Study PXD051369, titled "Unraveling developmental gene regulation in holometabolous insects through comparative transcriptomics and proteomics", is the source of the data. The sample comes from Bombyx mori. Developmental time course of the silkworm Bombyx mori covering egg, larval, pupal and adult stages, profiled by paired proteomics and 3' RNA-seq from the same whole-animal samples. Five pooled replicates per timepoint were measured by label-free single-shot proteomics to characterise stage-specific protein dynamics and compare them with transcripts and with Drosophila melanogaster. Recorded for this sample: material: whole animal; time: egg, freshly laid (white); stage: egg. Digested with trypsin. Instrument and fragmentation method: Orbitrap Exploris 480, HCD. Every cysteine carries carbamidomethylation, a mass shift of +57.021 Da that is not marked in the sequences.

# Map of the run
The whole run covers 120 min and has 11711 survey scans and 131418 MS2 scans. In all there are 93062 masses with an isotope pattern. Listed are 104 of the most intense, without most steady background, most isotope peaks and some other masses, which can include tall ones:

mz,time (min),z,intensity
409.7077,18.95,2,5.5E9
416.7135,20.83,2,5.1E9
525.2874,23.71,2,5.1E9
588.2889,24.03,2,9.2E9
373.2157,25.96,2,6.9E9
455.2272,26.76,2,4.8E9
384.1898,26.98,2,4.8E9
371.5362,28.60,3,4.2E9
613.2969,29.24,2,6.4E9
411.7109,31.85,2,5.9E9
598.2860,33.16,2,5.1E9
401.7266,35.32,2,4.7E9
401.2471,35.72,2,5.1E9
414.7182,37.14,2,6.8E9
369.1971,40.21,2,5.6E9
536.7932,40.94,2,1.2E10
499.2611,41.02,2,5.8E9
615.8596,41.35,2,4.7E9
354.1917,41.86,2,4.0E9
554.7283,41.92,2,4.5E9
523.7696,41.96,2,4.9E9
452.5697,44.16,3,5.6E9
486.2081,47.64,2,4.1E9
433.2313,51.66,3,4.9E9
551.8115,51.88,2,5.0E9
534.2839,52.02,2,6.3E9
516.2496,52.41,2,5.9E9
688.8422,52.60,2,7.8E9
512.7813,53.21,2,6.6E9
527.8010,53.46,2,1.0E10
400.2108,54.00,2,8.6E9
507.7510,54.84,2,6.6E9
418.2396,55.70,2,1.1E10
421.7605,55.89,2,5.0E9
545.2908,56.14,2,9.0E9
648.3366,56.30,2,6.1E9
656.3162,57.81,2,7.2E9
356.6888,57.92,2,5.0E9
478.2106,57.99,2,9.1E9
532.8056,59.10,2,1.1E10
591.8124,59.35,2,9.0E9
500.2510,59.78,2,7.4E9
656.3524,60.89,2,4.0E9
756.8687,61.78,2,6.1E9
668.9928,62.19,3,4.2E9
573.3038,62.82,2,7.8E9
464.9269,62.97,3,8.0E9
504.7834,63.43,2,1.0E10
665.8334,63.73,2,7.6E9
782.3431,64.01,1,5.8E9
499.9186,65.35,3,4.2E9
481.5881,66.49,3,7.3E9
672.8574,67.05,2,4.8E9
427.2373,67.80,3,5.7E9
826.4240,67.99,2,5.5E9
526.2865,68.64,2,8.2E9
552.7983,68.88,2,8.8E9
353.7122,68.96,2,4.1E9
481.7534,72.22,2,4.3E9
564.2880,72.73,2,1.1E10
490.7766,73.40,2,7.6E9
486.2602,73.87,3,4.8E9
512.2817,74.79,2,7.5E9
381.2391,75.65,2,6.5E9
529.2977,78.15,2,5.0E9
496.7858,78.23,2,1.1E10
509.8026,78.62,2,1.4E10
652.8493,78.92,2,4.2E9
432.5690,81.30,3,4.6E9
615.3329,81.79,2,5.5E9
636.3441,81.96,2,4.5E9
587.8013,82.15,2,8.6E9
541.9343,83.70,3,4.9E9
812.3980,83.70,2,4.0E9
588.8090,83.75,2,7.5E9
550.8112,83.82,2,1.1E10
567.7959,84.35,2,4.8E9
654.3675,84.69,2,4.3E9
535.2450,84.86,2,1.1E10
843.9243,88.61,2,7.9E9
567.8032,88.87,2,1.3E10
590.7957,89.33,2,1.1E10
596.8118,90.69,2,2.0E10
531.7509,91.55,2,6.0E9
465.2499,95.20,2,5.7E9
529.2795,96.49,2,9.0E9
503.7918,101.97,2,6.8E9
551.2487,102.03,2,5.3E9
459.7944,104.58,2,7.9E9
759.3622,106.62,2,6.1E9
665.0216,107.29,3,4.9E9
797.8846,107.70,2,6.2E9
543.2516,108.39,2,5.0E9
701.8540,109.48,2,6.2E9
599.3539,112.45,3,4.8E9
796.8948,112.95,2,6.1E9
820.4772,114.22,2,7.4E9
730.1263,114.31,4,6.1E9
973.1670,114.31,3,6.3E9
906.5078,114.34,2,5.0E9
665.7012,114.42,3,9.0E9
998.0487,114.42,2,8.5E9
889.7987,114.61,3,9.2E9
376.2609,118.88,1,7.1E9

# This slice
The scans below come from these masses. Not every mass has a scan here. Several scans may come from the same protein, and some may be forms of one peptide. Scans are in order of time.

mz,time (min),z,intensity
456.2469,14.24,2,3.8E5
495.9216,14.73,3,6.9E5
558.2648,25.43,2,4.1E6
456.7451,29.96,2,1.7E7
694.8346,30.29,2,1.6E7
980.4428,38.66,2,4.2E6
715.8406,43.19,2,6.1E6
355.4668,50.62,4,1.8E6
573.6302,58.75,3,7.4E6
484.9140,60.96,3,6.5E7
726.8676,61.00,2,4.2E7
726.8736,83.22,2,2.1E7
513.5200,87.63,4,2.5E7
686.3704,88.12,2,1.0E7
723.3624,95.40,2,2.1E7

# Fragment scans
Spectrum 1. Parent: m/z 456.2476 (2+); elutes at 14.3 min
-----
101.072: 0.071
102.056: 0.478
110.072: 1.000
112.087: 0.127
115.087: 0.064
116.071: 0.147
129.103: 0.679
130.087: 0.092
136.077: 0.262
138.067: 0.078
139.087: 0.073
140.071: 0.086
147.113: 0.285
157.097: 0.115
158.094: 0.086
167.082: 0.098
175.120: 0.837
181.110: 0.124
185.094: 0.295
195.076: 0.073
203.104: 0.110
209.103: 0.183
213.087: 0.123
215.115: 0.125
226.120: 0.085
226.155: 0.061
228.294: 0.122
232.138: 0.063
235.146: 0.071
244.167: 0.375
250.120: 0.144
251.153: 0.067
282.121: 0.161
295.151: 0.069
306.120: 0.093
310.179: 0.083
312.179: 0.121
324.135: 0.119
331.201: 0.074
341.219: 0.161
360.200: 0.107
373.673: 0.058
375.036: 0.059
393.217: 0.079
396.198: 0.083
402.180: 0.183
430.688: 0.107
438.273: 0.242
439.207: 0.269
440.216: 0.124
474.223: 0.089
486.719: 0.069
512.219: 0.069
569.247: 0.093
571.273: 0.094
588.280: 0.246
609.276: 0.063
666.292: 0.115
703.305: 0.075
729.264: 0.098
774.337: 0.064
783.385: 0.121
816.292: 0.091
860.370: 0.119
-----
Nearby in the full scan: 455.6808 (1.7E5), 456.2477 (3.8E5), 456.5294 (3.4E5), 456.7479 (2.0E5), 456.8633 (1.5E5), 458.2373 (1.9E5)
Rank 1: KDETPPPK (prob. 99%)
Annotation: 102.056: immonium E | 129.103: y1-H2O+ | 130.087: y1-NH3+ | 147.113: y1+ | 226.120: b2-H2O+ | 226.155: y2-H2O+ | 244.167: y2+ | 341.219: y3+ | 438.273: y4+ | 474.223: b4+ | 571.273: b5+ | 783.385: y7+

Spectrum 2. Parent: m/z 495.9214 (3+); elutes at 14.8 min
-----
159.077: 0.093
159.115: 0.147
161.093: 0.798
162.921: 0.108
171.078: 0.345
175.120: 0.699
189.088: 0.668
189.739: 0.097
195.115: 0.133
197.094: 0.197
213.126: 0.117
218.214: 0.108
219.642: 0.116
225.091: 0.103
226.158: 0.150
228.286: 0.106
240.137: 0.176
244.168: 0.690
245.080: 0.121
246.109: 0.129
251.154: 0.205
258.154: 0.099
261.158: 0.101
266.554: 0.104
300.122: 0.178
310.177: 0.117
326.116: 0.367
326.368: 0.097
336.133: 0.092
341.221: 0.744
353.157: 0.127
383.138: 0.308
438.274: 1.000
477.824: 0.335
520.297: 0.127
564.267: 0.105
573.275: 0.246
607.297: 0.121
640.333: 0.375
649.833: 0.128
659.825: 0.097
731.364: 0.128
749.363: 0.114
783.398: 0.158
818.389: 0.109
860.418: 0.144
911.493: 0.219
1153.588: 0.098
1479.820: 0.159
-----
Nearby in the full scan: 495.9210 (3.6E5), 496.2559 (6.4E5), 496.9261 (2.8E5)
Relative to scan 1, this peptide measures about 574.26 Da heavier. Shared peaks include scan 1's y2+, y3+, y4+ and y7+.
Rank 1: STEEKKDETPPPK (prob. 99%)
Annotation: 161.093: a2+ | 171.078: b2-H2O+ | 189.088: b2+ | 195.115: internal PP | 219.642: y4++ | 226.158: y2-H2O+ | 244.168: y2+ | 245.080: internal DE | 261.158: y5-H2O++ | 300.122: b3-H2O+ | 341.221: y3+ | 438.274: y4+ | 520.297: y9++ | 564.267: b10-H2O++ | 573.275: b10++ | 640.333: y11-H2O++ | 783.398: y7+ | 818.389: b7+ | 911.493: y8+

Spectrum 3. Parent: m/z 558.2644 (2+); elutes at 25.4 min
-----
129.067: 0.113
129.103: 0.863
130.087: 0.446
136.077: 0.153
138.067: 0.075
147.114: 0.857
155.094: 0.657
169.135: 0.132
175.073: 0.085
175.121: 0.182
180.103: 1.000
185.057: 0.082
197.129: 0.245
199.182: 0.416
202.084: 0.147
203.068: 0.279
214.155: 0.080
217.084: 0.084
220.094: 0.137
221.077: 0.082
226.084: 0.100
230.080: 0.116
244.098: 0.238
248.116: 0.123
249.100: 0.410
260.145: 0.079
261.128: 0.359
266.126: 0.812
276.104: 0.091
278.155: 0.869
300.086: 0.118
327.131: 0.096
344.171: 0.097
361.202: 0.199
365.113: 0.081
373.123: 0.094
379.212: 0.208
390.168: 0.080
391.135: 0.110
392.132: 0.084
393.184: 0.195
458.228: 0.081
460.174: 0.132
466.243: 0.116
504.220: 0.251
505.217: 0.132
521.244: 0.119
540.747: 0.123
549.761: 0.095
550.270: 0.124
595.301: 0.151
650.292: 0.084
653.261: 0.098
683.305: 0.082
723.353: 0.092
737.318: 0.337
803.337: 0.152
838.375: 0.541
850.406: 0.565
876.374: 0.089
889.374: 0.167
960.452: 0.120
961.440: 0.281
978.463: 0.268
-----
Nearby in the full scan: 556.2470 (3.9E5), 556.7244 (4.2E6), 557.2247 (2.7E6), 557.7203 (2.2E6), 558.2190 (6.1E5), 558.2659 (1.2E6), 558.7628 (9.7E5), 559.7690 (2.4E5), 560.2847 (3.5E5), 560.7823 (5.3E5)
Rank 1: HQLSEQDMK (prob. 99%)
Annotation: 129.103: y1-H2O+ | 130.087: y1-NH3+ | 147.114: y1+ | 217.084: internal SE | 248.116: b2-H2O+ | 249.100: b2-NH3+ | 260.145: y2-H2O+ | 261.128: y4++ | 266.126: b2+ | 278.155: y2+ | 361.202: b3-H2O+ | 379.212: b3+ | 393.184: y3+ | 458.228: internal QLSE | 460.174: internal SEQD | 466.243: b4+ | 504.220: y4-NH3+ | 521.244: y4+ | 650.292: y5+ | 723.353: b6+ | 737.318: y6+ | 838.375: b7+ | 850.406: y7+ | 960.452: y8-H2O+ | 961.440: y8-NH3+ | 978.463: y8+

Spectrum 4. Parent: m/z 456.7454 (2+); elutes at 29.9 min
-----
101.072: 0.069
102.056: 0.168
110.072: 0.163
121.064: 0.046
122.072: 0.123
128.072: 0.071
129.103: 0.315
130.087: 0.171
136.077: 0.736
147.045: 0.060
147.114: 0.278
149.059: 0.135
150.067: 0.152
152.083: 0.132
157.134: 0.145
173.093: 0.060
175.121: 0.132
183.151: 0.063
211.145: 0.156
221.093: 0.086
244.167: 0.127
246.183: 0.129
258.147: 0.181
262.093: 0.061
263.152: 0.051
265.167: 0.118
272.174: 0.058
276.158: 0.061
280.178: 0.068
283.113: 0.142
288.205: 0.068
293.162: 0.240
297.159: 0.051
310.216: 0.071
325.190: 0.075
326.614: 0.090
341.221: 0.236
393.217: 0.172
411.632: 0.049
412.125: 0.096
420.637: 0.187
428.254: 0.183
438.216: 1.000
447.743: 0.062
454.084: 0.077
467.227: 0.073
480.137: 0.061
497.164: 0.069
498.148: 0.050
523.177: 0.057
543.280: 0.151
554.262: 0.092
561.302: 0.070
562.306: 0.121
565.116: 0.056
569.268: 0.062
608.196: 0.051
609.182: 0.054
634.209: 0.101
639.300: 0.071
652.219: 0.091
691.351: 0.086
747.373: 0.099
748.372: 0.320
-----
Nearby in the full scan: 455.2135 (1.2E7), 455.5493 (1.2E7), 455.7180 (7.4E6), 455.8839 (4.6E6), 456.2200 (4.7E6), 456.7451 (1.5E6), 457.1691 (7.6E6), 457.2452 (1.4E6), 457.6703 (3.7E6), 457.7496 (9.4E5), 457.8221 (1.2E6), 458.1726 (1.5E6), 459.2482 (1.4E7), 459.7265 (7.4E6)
Rank 1: QGAIDSPPK (prob. 99%)
Annotation: 101.072: a1+ | 129.103: y1-H2O+ | 130.087: y1-NH3+ | 147.114: y1+ | 244.167: y2+ | 341.221: y3+ | 428.254: y4+ | 447.743: prec-H2O++ | 467.227: b5-H2O+ | 543.280: y5+ | 554.262: b6-H2O+ | 748.372: b8-H2O+

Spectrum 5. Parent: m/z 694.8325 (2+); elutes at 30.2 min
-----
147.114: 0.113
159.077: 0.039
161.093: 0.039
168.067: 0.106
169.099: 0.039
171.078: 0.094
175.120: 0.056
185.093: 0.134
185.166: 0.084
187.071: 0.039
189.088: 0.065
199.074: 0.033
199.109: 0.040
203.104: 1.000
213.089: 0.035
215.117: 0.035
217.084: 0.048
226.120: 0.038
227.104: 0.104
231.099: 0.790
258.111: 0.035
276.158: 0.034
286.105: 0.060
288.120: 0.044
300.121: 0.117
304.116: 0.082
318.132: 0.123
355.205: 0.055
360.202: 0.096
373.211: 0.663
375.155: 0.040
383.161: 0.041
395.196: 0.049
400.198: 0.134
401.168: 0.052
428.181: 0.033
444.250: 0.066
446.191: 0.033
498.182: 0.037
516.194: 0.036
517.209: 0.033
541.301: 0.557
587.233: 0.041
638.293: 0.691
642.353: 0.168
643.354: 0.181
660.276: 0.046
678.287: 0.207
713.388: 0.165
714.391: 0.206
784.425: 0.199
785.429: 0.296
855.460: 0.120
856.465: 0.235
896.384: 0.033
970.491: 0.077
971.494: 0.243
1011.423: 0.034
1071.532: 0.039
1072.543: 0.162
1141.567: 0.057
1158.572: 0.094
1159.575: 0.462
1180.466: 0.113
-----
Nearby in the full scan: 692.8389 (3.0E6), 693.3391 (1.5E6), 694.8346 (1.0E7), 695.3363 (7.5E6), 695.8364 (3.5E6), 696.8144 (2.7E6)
Rank 1: TESTDAAATPAPEK (prob. 99%)
Annotation: 147.114: y1+ | 159.077: internal DA-CO | 161.093: internal ST-CO | 169.099: internal PA | 171.078: internal ST-H2O | 187.071: internal DA | 189.088: internal ST | 199.074: internal ES-H2O | 199.109: internal TP | 203.104: a2+ | 213.089: b2-H2O+ | 217.084: internal ES | 227.104: internal PE | 231.099: b2+ | 258.111: internal DAA | 276.158: y2+ | 286.105: internal STD-H2O | 288.120: internal TDA | 300.121: b3-H2O+ | 304.116: internal STD | 318.132: b3+ | 373.211: y3+ | 375.155: internal STDA | 395.196: internal PAPE | 401.168: b4-H2O+ | 444.250: y4+ | 516.194: b5-H2O+ | 541.301: y5+ | 587.233: b6-H2O+ | 642.353: y6+ | 713.388: y7+ | 784.425: y8+ | 855.460: y9+ | 970.491: y10+ | 1071.532: y11+ | 1158.572: y12+

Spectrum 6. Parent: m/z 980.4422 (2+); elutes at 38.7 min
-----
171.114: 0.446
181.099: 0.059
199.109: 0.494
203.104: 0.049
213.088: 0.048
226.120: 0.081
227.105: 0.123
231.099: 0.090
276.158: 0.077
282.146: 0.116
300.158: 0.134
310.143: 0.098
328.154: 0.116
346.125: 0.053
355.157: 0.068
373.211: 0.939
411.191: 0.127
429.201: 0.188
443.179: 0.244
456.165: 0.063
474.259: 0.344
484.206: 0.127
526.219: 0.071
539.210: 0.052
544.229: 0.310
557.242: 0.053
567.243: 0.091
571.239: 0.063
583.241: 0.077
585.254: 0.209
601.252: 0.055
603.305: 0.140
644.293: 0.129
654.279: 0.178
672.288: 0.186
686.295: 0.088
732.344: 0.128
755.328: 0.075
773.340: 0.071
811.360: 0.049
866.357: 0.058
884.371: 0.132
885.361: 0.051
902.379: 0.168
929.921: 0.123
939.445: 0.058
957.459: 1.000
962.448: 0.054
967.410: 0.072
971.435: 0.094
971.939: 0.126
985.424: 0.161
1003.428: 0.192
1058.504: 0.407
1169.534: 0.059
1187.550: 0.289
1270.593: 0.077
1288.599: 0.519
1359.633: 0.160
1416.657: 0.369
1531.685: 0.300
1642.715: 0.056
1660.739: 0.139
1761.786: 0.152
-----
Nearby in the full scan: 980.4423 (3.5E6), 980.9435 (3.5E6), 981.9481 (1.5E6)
Rank 1: TPTEN[Deamidated]GATETPQEETPEK (prob. 99%)
Annotation: 171.114: a2+ | 181.099: b2-H2O+ | 199.109: b2+ | 203.104: internal TE-CO | 213.088: internal TE-H2O | 226.120: internal PQ | 227.105: internal PE | 231.099: internal TE | 276.158: y2+ | 282.146: b3-H2O+ | 300.158: b3+ | 310.143: internal PTE-H2O | 328.154: internal PTE | 346.125: internal TEN[Deamidated] | 373.211: y3+ | 411.191: b4-H2O+ | 429.201: b4+ | 443.179: internal PTEN[Deamidated] | 474.259: y4+ | 484.206: internal PQEE | 526.219: b5-H2O+ | 544.229: b5+ | 571.239: internal PTEN[Deamidated]GA | 583.241: b6-H2O+ | 585.254: internal PQEET | 601.252: b6+ | 603.305: y5+ | 644.293: a7+ | 654.279: b7-H2O+ | 672.288: b7+ | 732.344: y6+ | 755.328: b8-H2O+ | 773.340: b8+ | 884.371: b9-H2O+ | 885.361: b9-NH3+ | 902.379: b9+ | 929.921: y17++ | 939.445: y8-H2O+ | 957.459: y8+ | 971.435: prec-H2O++ | 971.939: prec-NH3++ | 985.424: b10-H2O+ | 1003.428: b10+ | 1058.504: y9+ | 1169.534: y10-H2O+ | 1187.550: y10+ | 1270.593: y11-H2O+ | 1288.599: y11+ | 1359.633: y12+ | 1416.657: y13+ | 1531.685: y14+ | 1642.715: y15-H2O+ | 1660.739: y15+ | 1761.786: y16+

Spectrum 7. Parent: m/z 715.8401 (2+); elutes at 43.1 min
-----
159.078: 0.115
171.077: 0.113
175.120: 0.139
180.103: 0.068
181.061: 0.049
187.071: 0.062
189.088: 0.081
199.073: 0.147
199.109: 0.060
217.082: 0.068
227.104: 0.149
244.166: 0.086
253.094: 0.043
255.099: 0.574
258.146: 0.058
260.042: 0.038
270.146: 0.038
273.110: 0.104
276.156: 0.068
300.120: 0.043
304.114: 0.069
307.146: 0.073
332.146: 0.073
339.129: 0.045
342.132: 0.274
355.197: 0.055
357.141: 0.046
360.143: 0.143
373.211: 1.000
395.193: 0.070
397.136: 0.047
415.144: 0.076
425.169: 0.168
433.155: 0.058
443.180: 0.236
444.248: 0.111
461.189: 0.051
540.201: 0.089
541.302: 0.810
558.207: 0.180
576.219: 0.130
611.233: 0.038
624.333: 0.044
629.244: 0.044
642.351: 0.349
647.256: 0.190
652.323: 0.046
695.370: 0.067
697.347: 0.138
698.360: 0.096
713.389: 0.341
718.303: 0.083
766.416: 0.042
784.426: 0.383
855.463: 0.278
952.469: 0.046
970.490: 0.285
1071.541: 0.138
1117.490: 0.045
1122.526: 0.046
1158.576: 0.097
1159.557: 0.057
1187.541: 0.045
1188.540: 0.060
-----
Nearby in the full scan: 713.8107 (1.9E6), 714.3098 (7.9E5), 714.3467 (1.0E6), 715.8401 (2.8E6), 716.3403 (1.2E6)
Compared with scan 5, the neutral mass is about 42.02 Da heavier. Recurring here: that scan's y5+, y6+, y7+, y8+, y9+, y10+, y11+ and y12+. Moved by the same mass: that scan's b2+ to 273.110, b3+ to 360.143.
Rank 1: [Acetyl]-TESTDAAATPAPEK (prob. 99%)
Annotation: 159.078: internal DA-CO | 171.077: internal ST-H2O | 187.071: internal DA | 189.088: internal ST | 199.073: internal ES-H2O | 199.109: internal TP | 217.082: internal ES | 227.104: internal PE | 255.099: b2-H2O+ | 258.146: y2-H2O+ | 270.146: internal ATP | 273.110: b2+ | 276.156: y2+ | 304.114: internal STD | 332.146: a3+ | 342.132: b3-H2O+ | 355.197: y3-H2O+ | 360.143: b3+ | 373.211: y3+ | 395.193: internal PAPE | 443.180: b4-H2O+ | 444.248: y4+ | 461.189: b4+ | 541.302: y5+ | 558.207: b5-H2O+ | 576.219: b5+ | 624.333: y6-H2O+ | 629.244: b6-H2O+ | 642.351: y6+ | 647.256: b6+ | 713.389: y7+ | 766.416: y8-H2O+ | 784.426: y8+ | 855.463: y9+ | 970.490: y10+ | 1071.541: y11+ | 1158.576: y12+

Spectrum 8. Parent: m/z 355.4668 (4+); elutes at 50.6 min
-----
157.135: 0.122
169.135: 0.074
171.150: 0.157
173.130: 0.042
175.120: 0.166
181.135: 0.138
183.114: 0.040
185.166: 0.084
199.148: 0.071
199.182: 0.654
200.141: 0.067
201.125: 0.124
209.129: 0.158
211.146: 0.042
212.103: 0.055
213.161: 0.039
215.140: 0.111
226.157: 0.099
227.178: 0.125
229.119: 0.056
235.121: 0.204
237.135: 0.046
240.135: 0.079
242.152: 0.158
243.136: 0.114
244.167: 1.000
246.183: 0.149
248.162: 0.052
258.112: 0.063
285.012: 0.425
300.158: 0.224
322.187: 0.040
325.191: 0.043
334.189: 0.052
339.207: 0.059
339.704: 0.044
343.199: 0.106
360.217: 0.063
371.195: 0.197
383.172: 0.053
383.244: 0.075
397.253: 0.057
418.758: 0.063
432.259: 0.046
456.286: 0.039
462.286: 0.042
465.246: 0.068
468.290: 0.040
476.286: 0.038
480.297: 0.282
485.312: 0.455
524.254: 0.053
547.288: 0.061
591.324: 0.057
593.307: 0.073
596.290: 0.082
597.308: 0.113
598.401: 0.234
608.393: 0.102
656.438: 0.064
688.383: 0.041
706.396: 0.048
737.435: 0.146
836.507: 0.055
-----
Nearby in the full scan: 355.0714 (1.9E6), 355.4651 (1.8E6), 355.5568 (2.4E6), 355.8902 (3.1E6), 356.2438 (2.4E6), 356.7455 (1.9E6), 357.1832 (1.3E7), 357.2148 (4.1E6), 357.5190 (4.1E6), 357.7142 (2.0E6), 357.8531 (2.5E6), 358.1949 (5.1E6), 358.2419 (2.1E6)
Rank 1: LEGAIVVEKPHVK (prob. 99%)
Annotation: 215.140: a2+ | 242.152: internal GAI | 243.136: b2+ | 246.183: y2+ | 258.112: internal EGA | 300.158: b3+ | 334.189: internal PHV | 343.199: a4+ | 360.217: y6-H2O++ | 371.195: b4+ | 383.244: y3+ | 418.758: y7++ | 456.286: internal VVEK | 462.286: y4-H2O+ | 468.290: y8++ | 480.297: y4+ | 608.393: y5+ | 737.435: y6+ | 836.507: y7+

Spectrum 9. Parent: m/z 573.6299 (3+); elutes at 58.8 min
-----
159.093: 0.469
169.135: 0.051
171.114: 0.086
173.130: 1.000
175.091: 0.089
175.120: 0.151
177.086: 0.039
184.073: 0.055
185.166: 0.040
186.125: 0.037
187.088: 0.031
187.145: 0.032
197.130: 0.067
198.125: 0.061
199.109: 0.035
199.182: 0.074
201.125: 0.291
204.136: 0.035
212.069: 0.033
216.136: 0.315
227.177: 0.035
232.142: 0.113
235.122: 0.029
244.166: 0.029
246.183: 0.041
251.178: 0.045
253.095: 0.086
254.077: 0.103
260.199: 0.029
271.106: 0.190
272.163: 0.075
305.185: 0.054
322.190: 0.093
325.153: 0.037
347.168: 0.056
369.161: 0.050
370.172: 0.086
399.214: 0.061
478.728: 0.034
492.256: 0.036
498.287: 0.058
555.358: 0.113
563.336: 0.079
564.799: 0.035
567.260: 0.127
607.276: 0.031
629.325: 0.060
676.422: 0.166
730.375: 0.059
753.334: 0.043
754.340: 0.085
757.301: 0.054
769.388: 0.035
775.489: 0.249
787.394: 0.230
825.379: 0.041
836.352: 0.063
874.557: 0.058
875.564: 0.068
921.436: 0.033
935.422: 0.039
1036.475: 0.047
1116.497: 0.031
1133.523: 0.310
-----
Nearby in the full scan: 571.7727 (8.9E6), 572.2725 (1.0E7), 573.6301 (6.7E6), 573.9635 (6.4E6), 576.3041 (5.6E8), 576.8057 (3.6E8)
Rank 1: SLAVSKPTVNDDDMVK (prob. 99%)
Annotation: 173.130: a2+ | 201.125: b2+ | 244.166: a3+ | 246.183: y2+ | 272.163: b3+ | 492.256: y4+ | 567.260: y10++ | 607.276: y5+ | 836.352: y7+ | 935.422: y8+ | 1036.475: y9+ | 1116.497: y10-NH3+ | 1133.523: y10+

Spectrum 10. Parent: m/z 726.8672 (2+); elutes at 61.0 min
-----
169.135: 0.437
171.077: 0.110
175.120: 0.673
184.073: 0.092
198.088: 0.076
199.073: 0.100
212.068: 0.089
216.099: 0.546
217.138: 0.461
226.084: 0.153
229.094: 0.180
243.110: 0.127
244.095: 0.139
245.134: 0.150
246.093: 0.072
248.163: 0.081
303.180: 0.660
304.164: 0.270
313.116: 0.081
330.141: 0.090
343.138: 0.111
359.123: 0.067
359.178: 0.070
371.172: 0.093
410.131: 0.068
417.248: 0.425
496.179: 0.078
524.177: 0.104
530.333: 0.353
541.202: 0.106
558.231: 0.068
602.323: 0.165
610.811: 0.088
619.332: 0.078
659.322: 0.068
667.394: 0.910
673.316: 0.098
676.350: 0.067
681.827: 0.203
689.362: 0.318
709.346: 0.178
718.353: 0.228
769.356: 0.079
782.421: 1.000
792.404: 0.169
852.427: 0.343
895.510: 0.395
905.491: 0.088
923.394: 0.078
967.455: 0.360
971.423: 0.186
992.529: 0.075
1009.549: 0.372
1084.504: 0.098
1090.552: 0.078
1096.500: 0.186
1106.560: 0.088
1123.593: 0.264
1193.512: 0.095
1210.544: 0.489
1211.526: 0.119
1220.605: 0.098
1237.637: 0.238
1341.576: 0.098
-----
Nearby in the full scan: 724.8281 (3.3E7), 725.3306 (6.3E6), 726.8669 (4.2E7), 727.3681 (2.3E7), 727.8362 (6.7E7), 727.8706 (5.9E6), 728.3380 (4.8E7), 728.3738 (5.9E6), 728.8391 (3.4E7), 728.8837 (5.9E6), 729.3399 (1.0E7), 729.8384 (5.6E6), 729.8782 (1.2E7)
Rank 1: TNNNNIDHLLER (prob. 99%)
Annotation: 175.120: y1+ | 198.088: b2-H2O+ | 199.073: b2-NH3+ | 216.099: b2+ | 229.094: internal NN | 304.164: y2+ | 313.116: b3-NH3+ | 330.141: b3+ | 343.138: internal NNN | 417.248: y3+ | 530.333: y4+ | 541.202: b5-NH3+ | 558.231: b5+ | 610.811: y10-NH3++ | 667.394: y5+ | 676.350: y11++ | 718.353: prec-NH3++ | 782.421: y6+ | 895.510: y7+ | 923.394: b8+ | 992.529: y8-NH3+ | 1009.549: y8+ | 1106.560: y9-NH3+ | 1123.593: y9+ | 1220.605: y10-NH3+ | 1237.637: y10+

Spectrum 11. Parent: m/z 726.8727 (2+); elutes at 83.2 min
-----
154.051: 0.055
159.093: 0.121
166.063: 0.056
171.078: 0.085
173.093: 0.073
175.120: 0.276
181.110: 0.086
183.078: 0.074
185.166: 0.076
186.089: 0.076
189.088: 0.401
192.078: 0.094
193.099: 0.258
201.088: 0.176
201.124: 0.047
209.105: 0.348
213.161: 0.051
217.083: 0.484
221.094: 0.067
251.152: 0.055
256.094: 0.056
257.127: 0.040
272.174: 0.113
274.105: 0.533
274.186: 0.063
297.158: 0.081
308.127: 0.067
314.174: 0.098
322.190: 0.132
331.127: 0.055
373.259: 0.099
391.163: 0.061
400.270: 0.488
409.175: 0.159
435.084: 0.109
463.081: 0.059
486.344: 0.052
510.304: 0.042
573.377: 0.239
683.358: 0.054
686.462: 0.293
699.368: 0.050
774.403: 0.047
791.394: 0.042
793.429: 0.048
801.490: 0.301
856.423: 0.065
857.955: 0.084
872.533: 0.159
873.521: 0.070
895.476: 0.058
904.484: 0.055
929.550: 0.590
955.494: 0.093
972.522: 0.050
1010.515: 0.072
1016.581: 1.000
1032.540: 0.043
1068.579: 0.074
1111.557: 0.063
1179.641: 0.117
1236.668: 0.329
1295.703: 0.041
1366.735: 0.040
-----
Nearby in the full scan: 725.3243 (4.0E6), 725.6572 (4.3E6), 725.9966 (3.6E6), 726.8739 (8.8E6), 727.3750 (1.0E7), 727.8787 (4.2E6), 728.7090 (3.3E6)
Rank 1: SEGYSGADISIVVR (prob. 99%)
Annotation: 175.120: y1+ | 185.166: internal IV-CO | 189.088: a2+ | 193.099: internal GY-CO | 201.124: internal IS | 213.161: internal IV | 217.083: b2+ | 221.094: internal GY | 256.094: b3-H2O+ | 274.105: b3+ | 274.186: y2+ | 308.127: internal GYS | 331.127: internal SGAD | 373.259: y3+ | 486.344: y4+ | 573.377: y5+ | 683.358: y13++ | 686.462: y6+ | 801.490: y7+ | 872.533: y8+ | 929.550: y9+ | 1016.581: y10+ | 1179.641: y11+ | 1236.668: y12+

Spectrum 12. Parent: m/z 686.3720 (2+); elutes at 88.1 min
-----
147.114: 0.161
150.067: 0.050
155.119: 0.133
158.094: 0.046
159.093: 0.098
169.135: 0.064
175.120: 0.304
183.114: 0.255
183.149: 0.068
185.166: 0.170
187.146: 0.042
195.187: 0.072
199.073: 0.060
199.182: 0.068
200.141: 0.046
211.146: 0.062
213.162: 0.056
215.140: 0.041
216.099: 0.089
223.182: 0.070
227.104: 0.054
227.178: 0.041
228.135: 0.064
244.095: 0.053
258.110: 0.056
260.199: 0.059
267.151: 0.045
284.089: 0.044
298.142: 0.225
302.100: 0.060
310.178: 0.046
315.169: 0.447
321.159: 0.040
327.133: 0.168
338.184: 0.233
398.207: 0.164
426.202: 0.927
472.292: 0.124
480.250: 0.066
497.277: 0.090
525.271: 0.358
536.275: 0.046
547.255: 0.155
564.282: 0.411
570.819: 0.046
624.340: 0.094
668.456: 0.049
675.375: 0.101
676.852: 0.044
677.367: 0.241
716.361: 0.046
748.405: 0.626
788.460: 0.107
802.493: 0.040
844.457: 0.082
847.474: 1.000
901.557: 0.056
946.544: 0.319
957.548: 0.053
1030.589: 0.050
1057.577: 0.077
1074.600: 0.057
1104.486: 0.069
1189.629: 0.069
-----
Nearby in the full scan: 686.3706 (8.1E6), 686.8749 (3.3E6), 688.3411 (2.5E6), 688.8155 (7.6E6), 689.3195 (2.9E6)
Rank 1: [Delta:H(2)C(2)]-VGDQVVALPEYR (prob. 90%)
Annotation: 155.119: a2+ | 158.094: y1-NH3+ | 175.120: y1+ | 183.114: b2+ | 183.149: internal LP-CO | 200.141: internal QV-CO | 211.146: internal LP | 216.099: internal DQ-CO | 227.104: internal PE | 228.135: internal QV | 244.095: internal DQ | 298.142: b3+ | 321.159: y2-NH3+ | 338.184: y2+ | 398.207: a4+ | 426.202: b4+ | 497.277: a5+ | 525.271: b5+ | 547.255: y4-NH3+ | 564.282: y4+ | 624.340: b6+ | 677.367: y5+ | 748.405: y6+ | 847.474: y7+ | 946.544: y8+ | 1057.577: y9-NH3+ | 1074.600: y9+ | 1189.629: y10+

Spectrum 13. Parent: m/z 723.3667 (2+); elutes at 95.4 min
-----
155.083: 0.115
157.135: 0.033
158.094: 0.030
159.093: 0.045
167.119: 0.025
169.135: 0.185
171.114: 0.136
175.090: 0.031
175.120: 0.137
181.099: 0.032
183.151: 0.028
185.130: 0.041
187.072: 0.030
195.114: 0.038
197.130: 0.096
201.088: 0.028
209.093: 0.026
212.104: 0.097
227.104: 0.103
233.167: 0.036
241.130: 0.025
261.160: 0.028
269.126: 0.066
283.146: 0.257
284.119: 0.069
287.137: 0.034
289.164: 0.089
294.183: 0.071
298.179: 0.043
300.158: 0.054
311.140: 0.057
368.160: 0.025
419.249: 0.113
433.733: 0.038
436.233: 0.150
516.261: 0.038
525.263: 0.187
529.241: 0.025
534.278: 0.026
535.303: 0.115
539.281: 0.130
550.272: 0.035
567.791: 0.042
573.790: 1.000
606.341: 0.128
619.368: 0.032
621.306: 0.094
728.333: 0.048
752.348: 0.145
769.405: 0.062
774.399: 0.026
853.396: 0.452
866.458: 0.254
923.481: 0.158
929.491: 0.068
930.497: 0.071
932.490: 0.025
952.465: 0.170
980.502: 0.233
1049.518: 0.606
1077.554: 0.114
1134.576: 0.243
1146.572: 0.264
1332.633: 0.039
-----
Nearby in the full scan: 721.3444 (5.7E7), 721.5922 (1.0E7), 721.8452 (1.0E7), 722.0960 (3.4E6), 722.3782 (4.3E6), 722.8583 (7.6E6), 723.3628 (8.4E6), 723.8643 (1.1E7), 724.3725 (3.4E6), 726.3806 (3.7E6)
Rank 1: LGEPPVTMSDMLR (prob. 99%)
Annotation: 158.094: y1-NH3+ | 167.119: internal PP-CO | 169.135: internal PV-CO | 171.114: b2+ | 175.120: y1+ | 187.072: internal GE | 195.114: internal PP | 197.130: internal PV | 209.093: internal EP-H2O | 227.104: internal EP | 294.183: internal PPV | 298.179: internal PVT | 300.158: b3+ | 368.160: y6-NH3++ | 419.249: y3+ | 516.261: y4-H2O+ | 525.263: y9++ | 534.278: y4+ | 573.790: y10++ | 621.306: y5+ | 752.348: y6+ | 853.396: y7+ | 952.465: y8+ | 1049.518: y9+ | 1146.572: y10+ | 1332.633: y12+
Probably mixed in: FYGPGGPYAVFGGR, 2+, precursor 722.86. Ions: 289.164: y3+ | 311.140: b2+ | 436.233: y4+ | 535.303: y5+ | 606.341: y6+ | 769.405: y7+ | 866.458: y8+ | 923.481: y9+ | 980.502: y10+ | 1077.554: y11+ | 1134.576: y12+

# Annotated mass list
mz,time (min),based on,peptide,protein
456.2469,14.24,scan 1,KDETPPPK,Enoyl reductase (ER) domain-containing protein (A0A8R2C9J6)
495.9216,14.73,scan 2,STEEKKDETPPPK,Enoyl reductase (ER) domain-containing protein (A0A8R2C9J6)
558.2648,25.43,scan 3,HQLSEQDMK,VPS4
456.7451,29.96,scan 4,QGAIDSPPK,Enoyl reductase (ER) domain-containing protein (A0A8R2C9J6)
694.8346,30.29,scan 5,TESTDAAATPAPEK,Enoyl reductase (ER) domain-containing protein (A0A8R2C9J6)
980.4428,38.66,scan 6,TPTEN[Deamidated]GATETPQEETPEK,Enoyl reductase (ER) domain-containing protein (A0A8R2C9J6)
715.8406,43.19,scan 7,[Acetyl]-TESTDAAATPAPEK,Enoyl reductase (ER) domain-containing protein (A0A8R2C9J6)
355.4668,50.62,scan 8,LEGAIVVEKPHVK,VPS4
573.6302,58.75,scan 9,SLAVSKPTVNDDDMVK,VPS4
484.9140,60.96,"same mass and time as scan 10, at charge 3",TNNNNIDHLLER,Enoyl reductase (ER) domain-containing protein (A0A8R2C9J6)
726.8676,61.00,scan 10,TNNNNIDHLLER,Enoyl reductase (ER) domain-containing protein (A0A8R2C9J6)
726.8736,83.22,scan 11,SEGYSGADISIVVR,VPS4
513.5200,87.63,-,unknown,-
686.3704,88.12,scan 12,[Delta:H(2)C(2)]-VGDQVVALPEYR,Enoyl reductase (ER) domain-containing protein (A0A8R2C9J6)
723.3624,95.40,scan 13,LGEPPVTMSDMLR,VPS4

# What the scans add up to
- Scans 1, 2, 4, 5, 6, 7, 10 and 12: 7 peptides of Enoyl reductase (ER) domain-containing protein (100101183, A0A8R2C9J6). These scans cover residues 2-46, 95-103, 128-139 and 229-240 of its 460 residues.
- Scans 3, 8, 9, 11 and 13: 5 peptides of Vacuolar protein sorting-associated protein 4 (VPS4, D0FH76). These scans cover residues 114-126, 313-321, 327-340 and 398-426 of its 438 residues.